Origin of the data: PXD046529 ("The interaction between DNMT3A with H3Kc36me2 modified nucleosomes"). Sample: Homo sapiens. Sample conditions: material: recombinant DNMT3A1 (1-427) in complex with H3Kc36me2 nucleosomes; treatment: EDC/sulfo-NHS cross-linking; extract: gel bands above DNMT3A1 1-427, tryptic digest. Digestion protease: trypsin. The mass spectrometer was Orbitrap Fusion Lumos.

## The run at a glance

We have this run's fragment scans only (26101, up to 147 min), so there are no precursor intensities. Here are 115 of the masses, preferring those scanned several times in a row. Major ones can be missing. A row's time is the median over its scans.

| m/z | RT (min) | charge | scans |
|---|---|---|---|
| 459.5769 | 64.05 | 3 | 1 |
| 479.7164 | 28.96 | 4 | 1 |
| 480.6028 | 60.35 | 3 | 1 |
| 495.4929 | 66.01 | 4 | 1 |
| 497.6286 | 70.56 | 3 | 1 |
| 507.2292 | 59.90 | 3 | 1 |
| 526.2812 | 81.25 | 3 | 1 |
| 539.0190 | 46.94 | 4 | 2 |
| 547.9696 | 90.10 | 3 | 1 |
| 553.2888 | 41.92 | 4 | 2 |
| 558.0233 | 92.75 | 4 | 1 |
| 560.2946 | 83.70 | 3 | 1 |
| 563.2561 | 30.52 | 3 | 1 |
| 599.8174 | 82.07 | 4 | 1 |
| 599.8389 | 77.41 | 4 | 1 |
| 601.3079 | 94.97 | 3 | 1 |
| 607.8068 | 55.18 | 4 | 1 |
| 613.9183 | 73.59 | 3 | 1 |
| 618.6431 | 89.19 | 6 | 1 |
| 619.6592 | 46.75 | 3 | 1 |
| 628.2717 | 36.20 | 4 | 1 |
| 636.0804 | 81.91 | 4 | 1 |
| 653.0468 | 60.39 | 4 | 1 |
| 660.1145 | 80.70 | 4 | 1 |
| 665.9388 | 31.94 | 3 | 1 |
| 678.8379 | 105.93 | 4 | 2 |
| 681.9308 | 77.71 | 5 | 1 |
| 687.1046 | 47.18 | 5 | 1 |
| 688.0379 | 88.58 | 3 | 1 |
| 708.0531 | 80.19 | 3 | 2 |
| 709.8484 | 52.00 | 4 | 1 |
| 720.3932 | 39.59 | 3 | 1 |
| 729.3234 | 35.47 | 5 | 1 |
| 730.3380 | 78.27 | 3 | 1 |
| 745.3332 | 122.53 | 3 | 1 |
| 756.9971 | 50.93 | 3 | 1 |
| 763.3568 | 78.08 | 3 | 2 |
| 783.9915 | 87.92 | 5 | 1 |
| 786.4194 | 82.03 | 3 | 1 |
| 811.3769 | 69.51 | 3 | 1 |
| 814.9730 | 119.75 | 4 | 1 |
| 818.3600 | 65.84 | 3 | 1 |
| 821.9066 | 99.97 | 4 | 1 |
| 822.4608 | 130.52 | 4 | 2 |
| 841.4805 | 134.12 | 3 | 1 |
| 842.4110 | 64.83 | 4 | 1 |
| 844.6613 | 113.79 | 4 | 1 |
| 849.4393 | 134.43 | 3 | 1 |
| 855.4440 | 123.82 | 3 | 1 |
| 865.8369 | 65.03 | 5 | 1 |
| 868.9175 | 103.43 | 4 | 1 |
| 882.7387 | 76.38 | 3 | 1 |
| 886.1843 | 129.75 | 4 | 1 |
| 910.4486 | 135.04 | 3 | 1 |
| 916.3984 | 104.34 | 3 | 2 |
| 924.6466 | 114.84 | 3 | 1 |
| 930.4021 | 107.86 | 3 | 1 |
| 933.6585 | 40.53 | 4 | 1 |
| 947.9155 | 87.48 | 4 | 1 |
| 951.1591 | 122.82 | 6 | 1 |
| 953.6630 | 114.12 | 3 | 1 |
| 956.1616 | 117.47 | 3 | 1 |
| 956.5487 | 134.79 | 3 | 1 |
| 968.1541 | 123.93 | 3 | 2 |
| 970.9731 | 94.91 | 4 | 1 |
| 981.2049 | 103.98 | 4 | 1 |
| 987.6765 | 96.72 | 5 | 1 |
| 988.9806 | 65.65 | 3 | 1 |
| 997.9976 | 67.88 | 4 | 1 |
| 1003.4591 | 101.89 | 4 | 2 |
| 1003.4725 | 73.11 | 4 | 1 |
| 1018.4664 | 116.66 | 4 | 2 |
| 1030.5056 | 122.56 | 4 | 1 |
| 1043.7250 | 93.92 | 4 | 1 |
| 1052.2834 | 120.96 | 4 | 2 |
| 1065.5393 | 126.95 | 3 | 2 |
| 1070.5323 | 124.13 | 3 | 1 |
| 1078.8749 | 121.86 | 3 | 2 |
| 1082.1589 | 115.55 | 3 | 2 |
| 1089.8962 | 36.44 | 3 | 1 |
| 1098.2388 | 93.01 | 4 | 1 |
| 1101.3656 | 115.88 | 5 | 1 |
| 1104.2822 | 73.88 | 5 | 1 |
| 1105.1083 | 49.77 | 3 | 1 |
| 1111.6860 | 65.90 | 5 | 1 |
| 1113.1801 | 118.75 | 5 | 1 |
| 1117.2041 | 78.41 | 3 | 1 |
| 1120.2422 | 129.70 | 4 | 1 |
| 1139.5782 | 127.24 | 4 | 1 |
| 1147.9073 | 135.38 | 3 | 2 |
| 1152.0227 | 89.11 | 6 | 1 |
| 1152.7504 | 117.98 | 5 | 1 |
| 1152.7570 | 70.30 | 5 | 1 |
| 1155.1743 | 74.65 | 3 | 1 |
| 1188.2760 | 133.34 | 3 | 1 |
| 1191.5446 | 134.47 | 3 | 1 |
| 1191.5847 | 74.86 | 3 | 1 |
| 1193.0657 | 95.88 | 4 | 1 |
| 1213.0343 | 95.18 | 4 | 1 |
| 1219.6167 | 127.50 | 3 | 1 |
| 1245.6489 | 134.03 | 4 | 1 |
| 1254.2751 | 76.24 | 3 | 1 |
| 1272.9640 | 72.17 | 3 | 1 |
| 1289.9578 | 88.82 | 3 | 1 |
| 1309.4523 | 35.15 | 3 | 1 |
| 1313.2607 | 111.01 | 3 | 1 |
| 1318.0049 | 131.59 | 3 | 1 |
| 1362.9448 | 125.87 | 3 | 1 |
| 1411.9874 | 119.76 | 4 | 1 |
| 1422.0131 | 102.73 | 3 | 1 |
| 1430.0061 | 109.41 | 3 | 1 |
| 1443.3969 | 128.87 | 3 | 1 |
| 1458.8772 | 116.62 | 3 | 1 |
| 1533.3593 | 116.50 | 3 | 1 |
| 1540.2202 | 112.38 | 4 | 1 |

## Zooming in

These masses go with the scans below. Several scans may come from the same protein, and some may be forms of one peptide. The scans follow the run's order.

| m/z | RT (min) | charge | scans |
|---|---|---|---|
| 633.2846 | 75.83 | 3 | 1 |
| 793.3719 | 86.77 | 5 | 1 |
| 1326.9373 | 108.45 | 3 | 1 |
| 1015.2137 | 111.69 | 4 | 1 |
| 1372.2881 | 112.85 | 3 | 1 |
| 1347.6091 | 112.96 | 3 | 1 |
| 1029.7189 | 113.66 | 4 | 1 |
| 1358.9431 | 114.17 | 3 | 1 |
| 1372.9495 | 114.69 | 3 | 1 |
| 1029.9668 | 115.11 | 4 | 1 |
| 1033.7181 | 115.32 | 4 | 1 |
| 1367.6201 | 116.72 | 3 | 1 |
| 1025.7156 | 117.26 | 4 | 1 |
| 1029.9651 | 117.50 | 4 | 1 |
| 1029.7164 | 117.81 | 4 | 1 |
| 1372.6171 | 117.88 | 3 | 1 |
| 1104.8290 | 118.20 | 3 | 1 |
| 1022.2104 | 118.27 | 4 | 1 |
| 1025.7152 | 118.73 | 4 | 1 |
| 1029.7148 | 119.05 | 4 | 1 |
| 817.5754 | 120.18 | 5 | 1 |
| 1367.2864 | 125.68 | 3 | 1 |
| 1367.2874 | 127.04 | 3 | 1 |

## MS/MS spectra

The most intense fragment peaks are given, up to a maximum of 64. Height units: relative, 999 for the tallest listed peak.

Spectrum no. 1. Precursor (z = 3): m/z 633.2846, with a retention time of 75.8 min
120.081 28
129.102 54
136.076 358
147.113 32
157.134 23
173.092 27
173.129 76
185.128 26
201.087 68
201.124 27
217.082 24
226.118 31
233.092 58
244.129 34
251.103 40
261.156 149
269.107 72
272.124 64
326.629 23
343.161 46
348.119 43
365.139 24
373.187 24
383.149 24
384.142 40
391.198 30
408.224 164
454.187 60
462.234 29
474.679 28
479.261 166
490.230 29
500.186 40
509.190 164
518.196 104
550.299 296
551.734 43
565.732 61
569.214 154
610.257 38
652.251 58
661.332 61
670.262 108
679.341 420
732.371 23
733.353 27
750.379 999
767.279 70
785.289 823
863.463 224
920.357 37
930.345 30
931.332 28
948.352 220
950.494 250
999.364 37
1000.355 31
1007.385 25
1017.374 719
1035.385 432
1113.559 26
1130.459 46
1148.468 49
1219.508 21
Fragment matches: 750.38 y7 | 785.29 b7 | 1017.37 b9-18 | 1035.39 b9 | 679.34 y6 | 136.08 immonium Y | 550.30 y5 | 950.49 y9 | 863.46 y8 | 948.35 b8 | 479.26 y4 | 408.22 y3 | 509.19 b9-18^2 | 569.21 b5 | 261.16 y2 | 670.26 b6 | 518.20 b9^2 | 173.13 internal-SI-28 | 269.11 b2 | 767.28 b7-18 | 201.09 internal-AE | 272.12 internal-AEA | 661.33 y6-18 | 565.73 b10-18^2 | 454.19 b4 | 233.09 internal-YS-18 | 652.25 b6-18 | 129.10 y1-18 | 1148.47 b10 | 343.16 internal-AEAA | 1130.46 b10-18 | 251.10 internal-YS | 384.14 b7-18^2 | 610.26 b11^2 | 920.36 a8 | 244.13 y2-17 | 147.11 y1 | 391.20 y3-17 | 930.35 b8-18 | 462.23 y4-17 | 931.33 b8-17 | 120.08 immonium F | 474.68 b8^2 | 173.09 internal-AE-28 | 201.12 internal-SI | 733.35 y7-17 | 185.13 internal-IA | 1113.56 y10 | 1007.39 a9 | 365.14 b3-18 | 217.08 internal-DT | 383.15 b3 | 157.13 internal-IA-28 | 732.37 y7-18 | 326.63 b6-18^2 | 1219.51 b11
First choice: HMNADTDYSIAEAAFNK
Conf.: confident

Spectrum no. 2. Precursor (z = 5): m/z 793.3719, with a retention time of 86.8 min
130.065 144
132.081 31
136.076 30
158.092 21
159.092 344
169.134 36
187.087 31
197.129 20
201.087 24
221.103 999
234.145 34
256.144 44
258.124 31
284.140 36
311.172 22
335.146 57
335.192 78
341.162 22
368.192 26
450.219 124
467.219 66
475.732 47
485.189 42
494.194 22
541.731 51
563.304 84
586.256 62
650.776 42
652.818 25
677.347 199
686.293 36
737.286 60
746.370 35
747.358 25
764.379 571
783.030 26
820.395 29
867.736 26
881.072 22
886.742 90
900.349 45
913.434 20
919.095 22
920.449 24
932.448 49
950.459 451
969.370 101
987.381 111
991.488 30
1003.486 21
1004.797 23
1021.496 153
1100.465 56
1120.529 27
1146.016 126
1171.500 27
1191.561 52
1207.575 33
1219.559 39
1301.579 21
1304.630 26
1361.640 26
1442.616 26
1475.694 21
Fragment matches: 764.38 y7 | 950.46 y8 | 677.35 y6 | 1021.50 y9 | 450.22 y4 | 563.30 y5 | 335.19 y3 | 467.22 y8-17^2 | 932.45 y8-18 | 475.73 y8^2 | 256.14 internal-PW-28 | 284.14 internal-PW | 746.37 y7-18 | 234.15 y2 | 1207.58 y10 | 258.12 internal-WA | 136.08 immonium Y | 1361.64 y12 | 1304.63 y11 | 747.36 y7-17 | 652.82 y11^2 | 201.09 internal-AE | 341.16 internal-GPW | 1475.69 y13 | 1003.49 y9-18 | 1301.58 b24^2
First choice: MNADTDYSIAEAAFNK[Acetyl]GETAMTINGPWAWSNIDTSK
Conf.: probable
Lower-ranked matches: [Acetyl]-MNADTDYSIAEAAFNKGETAMTINGPWAWSNIDTSK - unlikely
The site of the modification is ambiguous.

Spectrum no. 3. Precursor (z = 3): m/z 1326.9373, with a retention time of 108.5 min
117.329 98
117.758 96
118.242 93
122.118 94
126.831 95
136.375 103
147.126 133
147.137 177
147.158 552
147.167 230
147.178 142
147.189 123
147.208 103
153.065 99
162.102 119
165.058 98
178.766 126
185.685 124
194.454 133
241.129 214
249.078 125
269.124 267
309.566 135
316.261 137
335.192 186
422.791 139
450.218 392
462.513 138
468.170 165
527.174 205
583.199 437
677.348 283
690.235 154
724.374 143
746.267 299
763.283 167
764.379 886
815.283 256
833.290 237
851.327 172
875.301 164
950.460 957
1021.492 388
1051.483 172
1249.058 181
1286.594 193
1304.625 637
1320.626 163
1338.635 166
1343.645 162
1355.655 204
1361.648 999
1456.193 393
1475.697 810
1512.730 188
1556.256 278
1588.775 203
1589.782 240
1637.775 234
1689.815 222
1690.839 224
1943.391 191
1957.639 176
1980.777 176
Compared with scan 2, the neutral mass is about 15.97 Da heavier. The peaks in common include that scan's y4, y6, y7, y8, y9, y11, y12 and y13.
Fragment matches: 1361.65 y12 | 950.46 y8 | 764.38 y7 | 1475.70 y13 | 1304.63 y11 | 450.22 y4 | 1021.49 y9 | 677.35 y6 | 269.12 internal-NGP | 1589.78 y14+i | 1689.82 y15 | 1588.78 y14 | 335.19 y3 | 1343.65 y12-18
First choice: MNADTDYSIAEAAFNK[Acetyl]GETAM[Oxidation]TINGPWAWSNIDTSK
Conf.: probable

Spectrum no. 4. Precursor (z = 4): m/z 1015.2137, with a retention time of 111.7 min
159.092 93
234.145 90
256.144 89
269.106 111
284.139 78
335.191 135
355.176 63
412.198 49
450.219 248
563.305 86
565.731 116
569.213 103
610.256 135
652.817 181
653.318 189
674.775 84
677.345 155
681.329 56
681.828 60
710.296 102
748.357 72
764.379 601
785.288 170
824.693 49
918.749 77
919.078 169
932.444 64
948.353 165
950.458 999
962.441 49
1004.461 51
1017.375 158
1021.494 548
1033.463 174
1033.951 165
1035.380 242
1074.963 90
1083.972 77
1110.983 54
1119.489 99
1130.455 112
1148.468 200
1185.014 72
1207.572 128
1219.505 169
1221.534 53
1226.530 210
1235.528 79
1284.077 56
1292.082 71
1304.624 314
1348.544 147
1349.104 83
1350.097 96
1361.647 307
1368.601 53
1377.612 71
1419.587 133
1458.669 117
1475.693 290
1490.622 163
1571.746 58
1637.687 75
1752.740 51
Against scan 1, this peptide measures about 2159.99 Da heavier. The peaks in common include scan 1's b2, b5, b7, b8, b9, b10, b11 and b11^2.
Fragment matches: 950.46 y8 | 764.38 y7 | 1021.49 y9 | 1304.62 y11 | 1361.65 y12 | 1475.69 y13 | 450.22 y4 | 1035.38 b9 | 1226.53 b23-18^2 | 1148.47 b10 | 653.32 y11^2+i | 652.82 y11^2 | 785.29 b7 | 919.08 b26^3+i | 1219.51 b11 | 948.35 b8 | 1490.62 b14 | 1017.38 b9-18 | 677.35 y6 | 1348.54 b12 | 610.26 b11^2 | 335.19 y3 | 1419.59 b13 | 1207.57 y10 | 1458.67 y13-17 | 565.73 b10-18^2 | 1130.46 b10-18 | 269.11 b2 | 569.21 b5 | 710.30 b13^2 | 1119.49 b21^2 | 1074.96 b20-18^2 | 234.15 y2 | 256.14 internal-PW-28 | 563.31 y5 | 674.78 b12^2 | 1349.10 b25^2 | 1235.53 b23^2 | 284.14 internal-PW | 1083.97 b20^2 | 918.75 b26^3 | 1637.69 b15 | 1185.01 b22^2 | 1377.61 b26^2 | 1292.08 b24^2 | 932.44 y8-18 | 355.18 internal-PWA | 681.83 y12^2+i | 1571.75 y14-17 | 681.33 y12^2 | 1110.98 b21-17^2 | 1368.60 b26-18^2 | 1004.46 y9-17 | 412.20 internal-GPWA
First choice: HMNADTDYSIAEAAFNKGETAMTINGPWAWSNIDTSK
Conf.: confident

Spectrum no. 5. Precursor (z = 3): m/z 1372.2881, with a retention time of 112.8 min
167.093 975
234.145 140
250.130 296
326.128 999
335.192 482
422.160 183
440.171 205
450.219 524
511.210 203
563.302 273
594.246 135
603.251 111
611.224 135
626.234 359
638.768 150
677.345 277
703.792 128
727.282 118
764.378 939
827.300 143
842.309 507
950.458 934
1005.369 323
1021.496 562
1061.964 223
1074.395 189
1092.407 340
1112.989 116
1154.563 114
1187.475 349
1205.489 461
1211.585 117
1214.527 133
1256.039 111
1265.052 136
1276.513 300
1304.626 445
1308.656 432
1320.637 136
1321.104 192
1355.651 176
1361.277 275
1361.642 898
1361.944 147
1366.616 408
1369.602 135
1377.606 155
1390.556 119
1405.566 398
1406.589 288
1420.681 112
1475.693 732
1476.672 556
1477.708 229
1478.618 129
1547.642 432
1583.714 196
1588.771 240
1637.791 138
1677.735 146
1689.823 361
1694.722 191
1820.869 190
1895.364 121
Compared with scan 4, the neutral mass is about 57.02 Da heavier. Shared peaks include scan 4's y5, y6, y7, y8, y9, y11, y12 and y13. Moved by the same mass: scan 4's b2 to 326.13, b5 to 626.23, b7 to 842.31, b8 to 1005.37, b9 to 1092.41.
Fragment matches: 326.13 b2 | 167.09 a1 | 764.38 y7 | 950.46 y8 | 1361.64 y12 | 1475.69 y13 | 1021.50 y9 | 450.22 y4 | 842.31 b7 | 335.19 y3 | 1205.49 b10 | 1304.63 y11 | 1547.64 b14 | 1366.62 precursor-17^3 | 1405.57 b12 | 1689.82 y15 | 626.23 b5 | 1187.48 b10-18 | 1092.41 b9 | 1005.37 b8 | 1276.51 b11 | 677.35 y6 | 563.30 y5 | 1588.77 y14 | 1061.96 b19^2 | 440.17 b3 | 511.21 b4 | 1694.72 b15 | 1820.87 y16 | 1074.40 b9-18 | 422.16 b3-18 | 1355.65 y25^2 | 1377.61 b25^2 | 638.77 b11^2 | 234.15 y2 | 594.25 b10-18^2 | 1895.36 y35^2 | 727.28 b6 | 603.25 b10^2
First choice: H[Carbamidomethyl]MNADTDYSIAEAAFNKGETAMTINGPWAWSNIDTSK
Conf.: possible
Lower-ranked matches: HM[Carbamidomethyl]NADTDYSIAEAAFNKGETAMTINGPWAWSNIDTSK - unlikely
The site of the modification is ambiguous.

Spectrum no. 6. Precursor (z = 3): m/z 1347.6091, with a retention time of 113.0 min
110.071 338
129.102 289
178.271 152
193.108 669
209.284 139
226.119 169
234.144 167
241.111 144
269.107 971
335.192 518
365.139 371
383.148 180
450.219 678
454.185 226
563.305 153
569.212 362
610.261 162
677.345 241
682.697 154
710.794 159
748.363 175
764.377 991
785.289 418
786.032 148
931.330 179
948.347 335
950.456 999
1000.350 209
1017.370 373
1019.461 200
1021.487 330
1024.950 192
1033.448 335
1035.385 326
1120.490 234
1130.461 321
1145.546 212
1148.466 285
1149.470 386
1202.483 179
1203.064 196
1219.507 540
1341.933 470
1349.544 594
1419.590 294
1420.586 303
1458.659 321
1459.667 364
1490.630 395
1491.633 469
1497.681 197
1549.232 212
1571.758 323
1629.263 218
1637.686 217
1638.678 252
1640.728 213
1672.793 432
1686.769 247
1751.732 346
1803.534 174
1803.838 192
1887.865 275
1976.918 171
Against scan 4, the neutral mass is about 17.02 Da lighter. The peaks in common include that scan's y2, y3, y4, y5, y6, y7, y8 and y9. Moved by the same mass: that scan's y13 to 1458.66.
Fragment matches: 950.46 y8 | 764.38 y7 | 269.11 b2 | 450.22 y4 | 1219.51 b11 | 335.19 y3 | 1341.93 precursor-17^3 | 1491.63 b14+i | 1672.79 y15 | 785.29 b7 | 1490.63 b14 | 1149.47 b10+i | 1017.37 b9-18 | 365.14 b3-18 | 1459.67 y13+i | 569.21 b5 | 1751.73 b16 | 110.07 immonium H | 948.35 b8 | 1033.45 b19^2 | 1021.49 y9 | 1035.39 b9 | 1571.76 y14 | 1130.46 b10-18 | 1458.66 y13 | 1420.59 b13+i | 1419.59 b13 | 129.10 y1-18 | 1148.47 b10 | 1638.68 b15+i | 677.35 y6 | 454.19 b4 | 1637.69 b15 | 1145.55 y21^2 | 1803.84 y16 | 383.15 b3 | 931.33 b8-17 | 1202.48 b11-17 | 234.14 y2 | 610.26 b11^2 | 563.31 y5 | 241.11 a2
First choice: HMNADTDYSIAEAAFNKGETAMTIN[Ammonia-loss]GPWAWSNIDTSK
Conf.: likely

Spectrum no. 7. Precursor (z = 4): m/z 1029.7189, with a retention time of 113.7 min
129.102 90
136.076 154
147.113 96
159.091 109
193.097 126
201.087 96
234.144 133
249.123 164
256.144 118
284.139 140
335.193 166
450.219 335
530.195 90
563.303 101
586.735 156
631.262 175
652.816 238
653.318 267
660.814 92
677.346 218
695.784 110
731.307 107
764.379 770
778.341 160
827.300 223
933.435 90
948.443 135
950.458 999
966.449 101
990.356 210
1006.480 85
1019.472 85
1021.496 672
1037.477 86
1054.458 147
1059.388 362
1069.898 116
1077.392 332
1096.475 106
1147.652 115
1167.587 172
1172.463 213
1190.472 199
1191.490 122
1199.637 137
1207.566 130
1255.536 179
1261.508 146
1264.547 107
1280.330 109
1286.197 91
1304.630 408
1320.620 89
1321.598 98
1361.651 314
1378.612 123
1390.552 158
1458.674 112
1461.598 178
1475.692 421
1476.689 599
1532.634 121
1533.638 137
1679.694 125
Fragment matches: none made
First choice: no reliable match

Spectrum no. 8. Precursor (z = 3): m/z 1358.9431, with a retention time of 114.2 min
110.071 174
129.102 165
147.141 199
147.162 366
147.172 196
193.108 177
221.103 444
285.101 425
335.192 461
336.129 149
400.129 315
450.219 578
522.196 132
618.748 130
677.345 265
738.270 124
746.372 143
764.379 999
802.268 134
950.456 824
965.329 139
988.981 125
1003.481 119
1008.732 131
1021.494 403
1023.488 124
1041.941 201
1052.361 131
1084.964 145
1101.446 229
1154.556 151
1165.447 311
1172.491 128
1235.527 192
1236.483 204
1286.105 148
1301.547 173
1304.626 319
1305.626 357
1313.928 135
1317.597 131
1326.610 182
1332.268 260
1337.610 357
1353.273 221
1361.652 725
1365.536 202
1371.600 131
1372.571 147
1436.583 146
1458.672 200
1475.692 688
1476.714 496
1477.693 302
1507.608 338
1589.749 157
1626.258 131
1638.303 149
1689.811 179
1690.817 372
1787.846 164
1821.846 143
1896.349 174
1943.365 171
Against scan 4, the neutral mass is about 16.98 Da heavier. Shared peaks include scan 4's y4, y6, y7, y8, y9, y11, y12 and y13. Shifted by that mass: scan 4's b7 to 802.27, b8 to 965.33, b9 to 1052.36, b10 to 1165.45, b11 to 1236.48.
Fragment matches: 764.38 y7 | 950.46 y8 | 1361.65 y12 | 1475.69 y13 | 450.22 y4 | 335.19 y3 | 221.10 b2-64 | 285.10 b2 | 1021.49 y9 | 1337.61 precursor-64^3 | 1305.63 y11+i | 1507.61 b14 | 1304.63 y11 | 400.13 b3 | 1165.45 b10 | 677.35 y6 | 1101.45 b10-64 | 1353.27 precursor-17^3 | 1236.48 b11 | 1365.54 b12 | 1041.94 b19^2 | 1458.67 y13-17 | 1689.81 y15 | 110.07 immonium H | 129.10 y1-18 | 336.13 b3-64 | 1372.57 b13-64 | 746.37 y7-18 | 965.33 b8 | 802.27 b7 | 522.20 b5-64 | 1052.36 b9 | 618.75 b11^2 | 1172.49 b11-64 | 738.27 b7-64 | 1003.48 y9-18
First choice: HM[Oxidation]N[Deamidated]ADTDYSIAEAAFNKGETAMTINGPWAWSNIDTSK
Conf.: probable

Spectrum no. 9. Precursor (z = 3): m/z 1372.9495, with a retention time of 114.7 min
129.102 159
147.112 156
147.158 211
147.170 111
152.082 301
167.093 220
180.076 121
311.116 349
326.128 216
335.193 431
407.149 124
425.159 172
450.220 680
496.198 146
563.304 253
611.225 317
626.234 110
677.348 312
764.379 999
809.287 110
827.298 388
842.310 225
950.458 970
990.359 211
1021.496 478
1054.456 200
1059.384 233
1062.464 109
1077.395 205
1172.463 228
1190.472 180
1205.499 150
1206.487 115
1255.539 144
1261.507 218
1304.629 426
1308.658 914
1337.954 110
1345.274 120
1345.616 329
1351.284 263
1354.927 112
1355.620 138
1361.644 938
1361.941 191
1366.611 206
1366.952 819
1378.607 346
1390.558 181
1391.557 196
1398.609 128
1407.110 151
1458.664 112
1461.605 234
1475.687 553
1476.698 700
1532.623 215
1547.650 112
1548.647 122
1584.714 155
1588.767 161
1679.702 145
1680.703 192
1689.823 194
Fragment matches: none made
First choice: no confident match

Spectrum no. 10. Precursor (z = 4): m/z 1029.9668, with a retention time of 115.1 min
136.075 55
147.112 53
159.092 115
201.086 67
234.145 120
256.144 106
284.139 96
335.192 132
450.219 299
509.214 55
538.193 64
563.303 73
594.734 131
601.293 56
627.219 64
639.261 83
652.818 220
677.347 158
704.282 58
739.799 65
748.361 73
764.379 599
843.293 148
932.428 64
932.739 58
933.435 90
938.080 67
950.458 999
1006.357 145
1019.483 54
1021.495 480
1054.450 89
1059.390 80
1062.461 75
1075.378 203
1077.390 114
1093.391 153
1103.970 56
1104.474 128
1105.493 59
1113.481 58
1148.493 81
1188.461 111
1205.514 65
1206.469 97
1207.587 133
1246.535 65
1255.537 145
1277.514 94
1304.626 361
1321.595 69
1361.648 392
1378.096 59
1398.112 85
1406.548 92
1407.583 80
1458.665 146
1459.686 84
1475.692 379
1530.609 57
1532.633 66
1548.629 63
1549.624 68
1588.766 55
Compared with scan 8, the neutral mass is about 42.03 Da heavier. The peaks in common include scan 8's y4, y6, y7, y8, y9, y11, y12 and y13. Moved by the same mass: that scan's b14 to 1549.62.
Fragment matches: 950.46 y8 | 764.38 y7 | 1021.50 y9 | 1361.65 y12 | 1475.69 y13 | 1304.63 y11 | 450.22 y4 | 652.82 y11^2 | 677.35 y6 | 1458.67 y13-17 | 335.19 y3 | 1104.47 b20-18^2 | 234.15 y2 | 256.14 internal-PW-28 | 284.14 internal-PW | 933.44 y8-17 | 1398.11 b26-18^2 | 563.30 y5 | 1549.62 b14 | 201.09 internal-AE | 739.80 b13^2 | 1205.51 b22-18^2 | 1113.48 b20^2 | 704.28 b12^2 | 136.08 immonium Y | 1588.77 y14 | 147.11 y1
First choice: [Carbamyl]-HM[Oxidation]NADTDYSIAEAAFNKGETAMTINGPWAWSNIDTSK
Conf.: likely

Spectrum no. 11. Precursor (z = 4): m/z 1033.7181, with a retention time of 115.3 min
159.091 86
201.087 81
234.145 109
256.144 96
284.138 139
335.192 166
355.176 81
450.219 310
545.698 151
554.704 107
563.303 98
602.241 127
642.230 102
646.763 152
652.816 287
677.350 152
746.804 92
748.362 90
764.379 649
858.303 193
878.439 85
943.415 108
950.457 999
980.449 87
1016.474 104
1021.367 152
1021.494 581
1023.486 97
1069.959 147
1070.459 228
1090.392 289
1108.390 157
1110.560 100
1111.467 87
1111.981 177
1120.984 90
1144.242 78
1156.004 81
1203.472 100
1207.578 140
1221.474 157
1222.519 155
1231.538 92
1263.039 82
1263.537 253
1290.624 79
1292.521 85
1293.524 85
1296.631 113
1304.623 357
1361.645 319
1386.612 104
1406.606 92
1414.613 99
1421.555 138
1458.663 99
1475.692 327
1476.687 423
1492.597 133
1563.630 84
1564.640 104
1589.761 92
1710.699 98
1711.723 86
Fragment matches: none made
First choice: no reliable match

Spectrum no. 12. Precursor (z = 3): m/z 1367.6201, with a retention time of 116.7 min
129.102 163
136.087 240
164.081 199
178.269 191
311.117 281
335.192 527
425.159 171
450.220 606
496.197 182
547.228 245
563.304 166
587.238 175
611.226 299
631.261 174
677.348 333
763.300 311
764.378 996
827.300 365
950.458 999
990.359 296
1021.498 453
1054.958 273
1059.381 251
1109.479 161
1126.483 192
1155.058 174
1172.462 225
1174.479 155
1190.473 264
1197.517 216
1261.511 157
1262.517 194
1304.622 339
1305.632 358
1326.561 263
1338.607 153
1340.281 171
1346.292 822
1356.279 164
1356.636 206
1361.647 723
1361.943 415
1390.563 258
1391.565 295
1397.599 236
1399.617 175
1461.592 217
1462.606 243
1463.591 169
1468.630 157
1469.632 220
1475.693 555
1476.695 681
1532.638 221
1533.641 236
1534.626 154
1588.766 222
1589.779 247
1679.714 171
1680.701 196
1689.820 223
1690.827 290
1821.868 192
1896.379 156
Fragment matches: none made
First choice: unassigned

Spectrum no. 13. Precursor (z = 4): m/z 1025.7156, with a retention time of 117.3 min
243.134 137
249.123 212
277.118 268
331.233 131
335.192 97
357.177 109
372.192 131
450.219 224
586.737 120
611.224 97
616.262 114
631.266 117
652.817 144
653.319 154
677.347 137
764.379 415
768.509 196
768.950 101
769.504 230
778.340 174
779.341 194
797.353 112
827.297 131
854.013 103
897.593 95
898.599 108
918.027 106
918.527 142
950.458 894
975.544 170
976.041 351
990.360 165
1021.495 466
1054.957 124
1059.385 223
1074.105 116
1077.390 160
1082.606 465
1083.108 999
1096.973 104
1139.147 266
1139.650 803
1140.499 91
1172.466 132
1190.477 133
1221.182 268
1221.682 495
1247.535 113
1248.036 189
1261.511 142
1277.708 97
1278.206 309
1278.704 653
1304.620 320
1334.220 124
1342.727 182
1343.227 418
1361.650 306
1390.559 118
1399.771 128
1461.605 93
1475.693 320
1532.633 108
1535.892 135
Fragment matches: none made
First choice: not identified

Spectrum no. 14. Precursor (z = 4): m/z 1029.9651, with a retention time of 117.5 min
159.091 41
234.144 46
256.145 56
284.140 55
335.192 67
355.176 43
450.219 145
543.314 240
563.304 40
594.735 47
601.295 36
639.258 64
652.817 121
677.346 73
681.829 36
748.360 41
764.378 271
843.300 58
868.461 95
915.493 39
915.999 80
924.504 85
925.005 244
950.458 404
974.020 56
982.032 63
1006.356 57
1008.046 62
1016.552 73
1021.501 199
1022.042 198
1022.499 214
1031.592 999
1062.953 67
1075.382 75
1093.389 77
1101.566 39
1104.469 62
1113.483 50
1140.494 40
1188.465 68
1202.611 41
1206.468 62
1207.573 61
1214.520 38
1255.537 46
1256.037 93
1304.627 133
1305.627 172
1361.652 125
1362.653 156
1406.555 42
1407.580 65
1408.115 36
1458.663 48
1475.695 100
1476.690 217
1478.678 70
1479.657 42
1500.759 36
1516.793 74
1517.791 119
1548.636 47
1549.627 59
Fragment matches: 950.46 y8 | 764.38 y7 | 1022.50 y9+i | 1021.50 y9 | 1305.63 y11+i | 1362.65 y12+i | 450.22 y4 | 1304.63 y11 | 1361.65 y12 | 652.82 y11^2 | 1475.70 y13 | 1256.04 b23-18^2 | 677.35 y6 | 335.19 y3 | 1062.95 b19^2 | 1104.47 b20-18^2 | 1207.57 y10 | 1549.63 b14 | 1113.48 b20^2 | 1458.66 y13-17 | 234.14 y2 | 355.18 internal-PWA | 159.09 immonium W | 563.30 y5 | 1214.52 b22^2
First choice: [Carbamyl]-HM[Oxidation]NADTDYSIAEAAFNKGETAMTINGPWAWSNIDTSK
Conf.: unlikely

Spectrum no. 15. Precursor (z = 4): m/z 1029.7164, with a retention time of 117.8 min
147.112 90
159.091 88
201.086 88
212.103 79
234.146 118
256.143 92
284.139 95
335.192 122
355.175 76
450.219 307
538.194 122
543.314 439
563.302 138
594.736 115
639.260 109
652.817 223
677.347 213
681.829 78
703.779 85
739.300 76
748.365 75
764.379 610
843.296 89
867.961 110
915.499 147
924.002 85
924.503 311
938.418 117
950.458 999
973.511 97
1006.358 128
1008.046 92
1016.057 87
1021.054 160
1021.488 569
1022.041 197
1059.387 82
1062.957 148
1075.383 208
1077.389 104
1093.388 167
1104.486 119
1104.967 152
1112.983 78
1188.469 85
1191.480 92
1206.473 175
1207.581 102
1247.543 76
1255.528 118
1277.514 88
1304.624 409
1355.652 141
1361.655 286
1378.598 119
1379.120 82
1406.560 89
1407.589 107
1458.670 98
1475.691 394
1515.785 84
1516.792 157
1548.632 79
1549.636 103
Fragment matches: none made
First choice: not identified

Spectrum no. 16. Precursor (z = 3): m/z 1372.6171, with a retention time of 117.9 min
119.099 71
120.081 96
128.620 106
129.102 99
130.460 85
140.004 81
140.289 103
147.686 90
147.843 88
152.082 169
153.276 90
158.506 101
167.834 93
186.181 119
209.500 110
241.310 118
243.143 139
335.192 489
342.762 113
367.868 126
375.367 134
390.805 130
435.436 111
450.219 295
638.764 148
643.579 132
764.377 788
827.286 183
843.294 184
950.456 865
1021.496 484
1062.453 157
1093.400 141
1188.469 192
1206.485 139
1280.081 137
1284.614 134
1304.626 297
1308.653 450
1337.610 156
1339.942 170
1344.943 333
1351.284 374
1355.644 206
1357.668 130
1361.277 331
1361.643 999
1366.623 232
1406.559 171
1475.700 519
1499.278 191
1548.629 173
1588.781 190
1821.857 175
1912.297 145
Fragment matches: none made
First choice: unassigned

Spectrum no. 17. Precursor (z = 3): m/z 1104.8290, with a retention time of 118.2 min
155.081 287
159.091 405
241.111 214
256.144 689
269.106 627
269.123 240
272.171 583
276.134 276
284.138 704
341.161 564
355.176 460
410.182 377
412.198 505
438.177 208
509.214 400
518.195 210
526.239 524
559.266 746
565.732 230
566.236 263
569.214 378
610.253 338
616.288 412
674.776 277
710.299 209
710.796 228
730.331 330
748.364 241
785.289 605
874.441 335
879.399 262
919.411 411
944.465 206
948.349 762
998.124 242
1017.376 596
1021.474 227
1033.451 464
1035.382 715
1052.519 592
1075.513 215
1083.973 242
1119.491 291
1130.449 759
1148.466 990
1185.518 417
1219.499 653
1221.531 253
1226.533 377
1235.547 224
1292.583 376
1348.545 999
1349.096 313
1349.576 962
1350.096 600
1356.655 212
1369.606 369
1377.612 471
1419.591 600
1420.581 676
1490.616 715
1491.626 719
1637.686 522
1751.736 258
Compared with scan 4, the neutral mass is about 745.36 Da lighter. Recurring here: that scan's b13^2, b14, b15, b20^2, b21^2, b23^2, b25^2 and b26^2. Moved by the same mass: scan 4's y9 to 276.13 (y2 here), y11 to 559.27 (y4 here), y12 to 616.29 (y5 here), y13 to 730.33 (y6 here).
Fragment matches: 1348.55 b12 | 1148.47 b10 | 948.35 b8 | 1130.45 b10-18 | 559.27 y4 | 1491.63 b14+i | 1035.38 b9 | 1490.62 b14 | 284.14 internal-PW | 256.14 internal-PW-28 | 1219.50 b11 | 269.11 b2 | 785.29 b7 | 1419.59 b13 | 1017.38 b9-18 | 341.16 internal-GPW | 1637.69 b15 | 412.20 internal-GPWA | 1377.61 b26^2 | 1033.45 b19^2 | 355.18 internal-PWA | 616.29 y5 | 159.09 immonium W | 569.21 b5 | 1226.53 b23-18^2 | 610.25 b11^2 | 730.33 y6 | 1349.10 b25^2 | 1119.49 b21^2 | 155.08 internal-GP | 674.78 b12^2 | 276.13 y2 | 566.24 b10-18^2+i | 1751.74 b16 | 1083.97 b20^2 | 269.12 internal-NGP | 565.73 b10-18^2 | 710.80 b13^2+i | 1235.55 b23^2 | 1075.51 y9 | 241.11 a2 | 518.20 b9^2 | 710.30 b13^2 | 944.47 y8
First choice: HMNADTDYSIAEAAFNKGETAMTINGPWAW
Conf.: confident

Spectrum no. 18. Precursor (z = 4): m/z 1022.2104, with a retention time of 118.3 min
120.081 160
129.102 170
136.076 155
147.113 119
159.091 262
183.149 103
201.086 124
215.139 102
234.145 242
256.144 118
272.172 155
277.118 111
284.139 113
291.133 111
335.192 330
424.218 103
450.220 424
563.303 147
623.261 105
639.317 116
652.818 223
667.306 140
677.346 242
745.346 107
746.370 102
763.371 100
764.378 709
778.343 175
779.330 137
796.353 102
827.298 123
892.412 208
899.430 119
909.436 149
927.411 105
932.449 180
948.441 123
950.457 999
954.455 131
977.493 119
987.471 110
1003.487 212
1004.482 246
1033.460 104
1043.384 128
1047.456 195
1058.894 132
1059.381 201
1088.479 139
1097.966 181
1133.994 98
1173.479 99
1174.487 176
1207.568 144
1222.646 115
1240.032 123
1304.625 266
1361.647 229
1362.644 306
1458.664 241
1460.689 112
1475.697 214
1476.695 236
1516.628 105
Fragment matches: 950.46 y8 | 764.38 y7 | 450.22 y4 | 335.19 y3 | 1362.64 y12+i | 1304.63 y11 | 159.09 immonium W | 1004.48 y9-18+i | 234.15 y2 | 677.35 y6 | 1458.66 y13-17 | 1476.70 y13+i | 1361.65 y12 | 652.82 y11^2 | 1475.70 y13 | 1003.49 y9-18 | 1047.46 b19^2 | 1097.97 b20^2 | 932.45 y8-18 | 129.10 y1-18 | 120.08 immonium F | 136.08 immonium Y | 563.30 y5 | 1207.57 y10 | 201.09 internal-AE | 147.11 y1 | 256.14 internal-PW-28 | 284.14 internal-PW | 215.14 internal-TI | 746.37 y7-18
First choice: [Formyl]-HMNADTDYSIAEAAFNKGETAMTINGPWAWSNIDTSK
Conf.: unlikely
Lower-ranked matches: HMNADTDYSIAEAAFNK[Formyl]GETAMTINGPWAWSNIDTSK - unlikely
The site of the modification is ambiguous.

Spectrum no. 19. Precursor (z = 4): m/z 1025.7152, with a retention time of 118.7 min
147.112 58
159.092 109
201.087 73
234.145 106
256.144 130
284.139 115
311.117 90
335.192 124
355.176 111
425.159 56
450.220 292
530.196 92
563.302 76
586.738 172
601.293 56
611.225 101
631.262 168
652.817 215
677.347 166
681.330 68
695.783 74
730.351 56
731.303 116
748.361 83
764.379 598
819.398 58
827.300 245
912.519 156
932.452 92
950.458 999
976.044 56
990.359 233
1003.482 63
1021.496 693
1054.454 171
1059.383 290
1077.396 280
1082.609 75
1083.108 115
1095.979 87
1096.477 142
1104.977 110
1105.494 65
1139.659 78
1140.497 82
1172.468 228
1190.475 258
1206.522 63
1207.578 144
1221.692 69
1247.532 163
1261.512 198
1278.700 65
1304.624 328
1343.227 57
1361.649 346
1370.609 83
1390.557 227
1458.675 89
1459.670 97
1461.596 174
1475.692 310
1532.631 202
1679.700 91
Fragment matches: none made
First choice: no peptide assigned

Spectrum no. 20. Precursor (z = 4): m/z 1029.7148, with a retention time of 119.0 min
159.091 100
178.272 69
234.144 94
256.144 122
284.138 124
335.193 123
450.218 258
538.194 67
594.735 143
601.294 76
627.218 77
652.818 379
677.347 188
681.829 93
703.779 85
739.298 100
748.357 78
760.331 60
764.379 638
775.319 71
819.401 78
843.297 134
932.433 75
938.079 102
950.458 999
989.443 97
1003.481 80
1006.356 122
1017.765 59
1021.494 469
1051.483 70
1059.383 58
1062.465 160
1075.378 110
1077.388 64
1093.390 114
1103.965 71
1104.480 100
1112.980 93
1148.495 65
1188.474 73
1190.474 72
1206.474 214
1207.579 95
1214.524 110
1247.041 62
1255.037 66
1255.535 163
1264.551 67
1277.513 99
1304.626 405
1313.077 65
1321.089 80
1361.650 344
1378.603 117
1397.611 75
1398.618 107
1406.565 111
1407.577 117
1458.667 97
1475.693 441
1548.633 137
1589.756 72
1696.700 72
Fragment matches: none made
First choice: unknown

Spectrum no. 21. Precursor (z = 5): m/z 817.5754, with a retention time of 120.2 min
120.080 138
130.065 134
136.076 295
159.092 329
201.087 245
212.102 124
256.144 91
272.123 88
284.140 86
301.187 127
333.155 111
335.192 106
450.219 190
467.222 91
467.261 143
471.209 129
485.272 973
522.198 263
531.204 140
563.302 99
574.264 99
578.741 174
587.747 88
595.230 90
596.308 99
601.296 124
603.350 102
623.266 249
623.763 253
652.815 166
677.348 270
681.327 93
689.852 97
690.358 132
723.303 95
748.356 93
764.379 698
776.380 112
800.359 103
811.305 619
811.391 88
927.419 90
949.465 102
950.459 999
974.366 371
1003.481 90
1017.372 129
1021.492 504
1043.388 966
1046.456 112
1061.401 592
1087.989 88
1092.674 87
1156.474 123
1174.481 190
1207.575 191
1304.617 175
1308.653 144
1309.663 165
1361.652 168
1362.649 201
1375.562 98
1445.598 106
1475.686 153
Against scan 4, the neutral mass is about 26.01 Da heavier. The peaks in common include scan 4's y8, y9, y10, y11, y11^2, y12, y12^2 and y13. Shifted by that mass: that scan's b5 to 595.23, b7 to 811.31, b8 to 974.37, b9 to 1061.40, b10 to 1174.48.
Fragment matches: 950.46 y8 | 1043.39 b9-18 | 764.38 y7 | 811.31 b7 | 1061.40 b9 | 1021.49 y9 | 974.37 b8 | 159.09 y3-18^2 | 136.08 immonium Y | 677.35 y6 | 522.20 b9-18^2 | 623.76 b11^2+i | 623.27 b11^2 | 201.09 internal-AE | 1362.65 y12+i | 1207.58 y10 | 450.22 y4 | 1174.48 b10 | 1304.62 y11 | 578.74 b10-18^2 | 1361.65 y12 | 652.82 y11^2 | 1475.69 y13 | 531.20 b9^2 | 120.08 immonium F | 1156.47 b10-18 | 1046.46 b19^2 | 333.16 internal-AFN | 335.19 y3 | 1445.60 b13 | 563.30 y5 | 723.30 b13^2 | 681.33 y12^2 | 256.14 internal-PW-28 | 467.22 y8-17^2 | 595.23 b5 | 1003.48 y9-18 | 927.42 b26^3 | 272.12 internal-AEA | 587.75 b10^2 | 284.14 internal-PW
First choice: [Delta:H(2)C(2)]-HMNADTDYSIAEAAFNKGETAMTINGPWAWSNIDTSK
Conf.: possible

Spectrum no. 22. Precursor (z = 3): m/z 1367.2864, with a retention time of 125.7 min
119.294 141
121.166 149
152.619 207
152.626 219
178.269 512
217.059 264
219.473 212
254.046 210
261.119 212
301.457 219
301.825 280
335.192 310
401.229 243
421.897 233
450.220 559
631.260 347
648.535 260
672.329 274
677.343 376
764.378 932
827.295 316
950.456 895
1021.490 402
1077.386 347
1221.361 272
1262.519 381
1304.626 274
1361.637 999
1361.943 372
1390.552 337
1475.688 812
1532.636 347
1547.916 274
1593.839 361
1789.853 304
Fragment matches: none made
First choice: unassigned

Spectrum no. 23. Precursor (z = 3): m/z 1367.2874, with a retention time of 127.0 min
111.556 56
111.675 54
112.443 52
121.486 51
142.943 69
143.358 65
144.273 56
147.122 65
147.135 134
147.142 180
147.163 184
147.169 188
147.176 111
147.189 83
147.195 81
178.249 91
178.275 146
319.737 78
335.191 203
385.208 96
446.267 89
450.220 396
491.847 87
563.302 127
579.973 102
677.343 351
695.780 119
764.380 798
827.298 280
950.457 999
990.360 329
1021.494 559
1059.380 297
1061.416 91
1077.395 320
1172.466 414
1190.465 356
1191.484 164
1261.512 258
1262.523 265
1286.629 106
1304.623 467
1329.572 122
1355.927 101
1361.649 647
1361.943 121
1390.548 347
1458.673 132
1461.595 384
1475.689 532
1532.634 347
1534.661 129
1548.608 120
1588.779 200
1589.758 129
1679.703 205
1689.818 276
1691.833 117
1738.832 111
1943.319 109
Fragment matches: none made
First choice: unassigned

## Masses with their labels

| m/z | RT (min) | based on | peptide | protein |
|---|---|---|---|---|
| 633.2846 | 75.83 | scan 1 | HMNADTDYSIAEAAFNK | malE |
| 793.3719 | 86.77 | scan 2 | MNADTDYSIAEAAFNK[Acetyl]GETAMTINGPWAWSNIDTSK (site uncertain) | malE |
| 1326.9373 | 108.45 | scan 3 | MNADTDYSIAEAAFNK[Acetyl]GETAM[Oxidation]TINGPWAWSNIDTSK | malE |
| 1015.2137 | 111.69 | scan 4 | HMNADTDYSIAEAAFNKGETAMTINGPWAWSNIDTSK | malE |
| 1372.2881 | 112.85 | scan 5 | H[Carbamidomethyl]MNADTDYSIAEAAFNKGETAMTINGPWAWSNIDTSK (uncertain) | malE, if the peptide is right |
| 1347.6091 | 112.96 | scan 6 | HMNADTDYSIAEAAFNKGETAMTIN[Ammonia-loss]GPWAWSNIDTSK (uncertain) | malE, if the peptide is right |
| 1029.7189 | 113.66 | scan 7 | no label | - |
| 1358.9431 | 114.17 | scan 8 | HM[Oxidation]N[Deamidated]ADTDYSIAEAAFNKGETAMTINGPWAWSNIDTSK | malE |
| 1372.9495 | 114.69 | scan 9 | no label | - |
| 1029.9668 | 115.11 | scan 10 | [Carbamyl]-HM[Oxidation]NADTDYSIAEAAFNKGETAMTINGPWAWSNIDTSK (uncertain) | malE, if the peptide is right |
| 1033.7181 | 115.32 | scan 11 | no label | - |
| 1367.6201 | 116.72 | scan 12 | no label | - |
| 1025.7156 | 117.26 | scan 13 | no label | - |
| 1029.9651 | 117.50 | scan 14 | [Carbamyl]-HM[Oxidation]NADTDYSIAEAAFNKGETAMTINGPWAWSNIDTSK (only a guess) | malE, if the peptide is right |
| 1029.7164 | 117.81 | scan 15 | no label | - |
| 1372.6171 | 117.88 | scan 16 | no label | - |
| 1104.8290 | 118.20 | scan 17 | HMNADTDYSIAEAAFNKGETAMTINGPWAW | malE |
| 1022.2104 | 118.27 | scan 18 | [Formyl]-HMNADTDYSIAEAAFNKGETAMTINGPWAWSNIDTSK (only a guess) | malE, if the peptide is right |
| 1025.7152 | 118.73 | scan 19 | no label | - |
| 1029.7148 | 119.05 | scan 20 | no label | - |
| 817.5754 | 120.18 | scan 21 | [Delta:H(2)C(2)]-HMNADTDYSIAEAAFNKGETAMTINGPWAWSNIDTSK (uncertain) | malE, if the peptide is right |
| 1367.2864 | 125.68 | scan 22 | no label | - |
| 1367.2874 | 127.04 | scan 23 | no label | - |

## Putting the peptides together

- Scans 1, 2, 3, 4, 8 and 17: 4 peptides of Maltose/maltodextrin-binding periplasmic protein (malE, P0AEX9, Escherichia coli). These scans cover residues 229-265 of its 396 residues. Scans 5, 6, 10, 14, 18 and 21 may belong here too.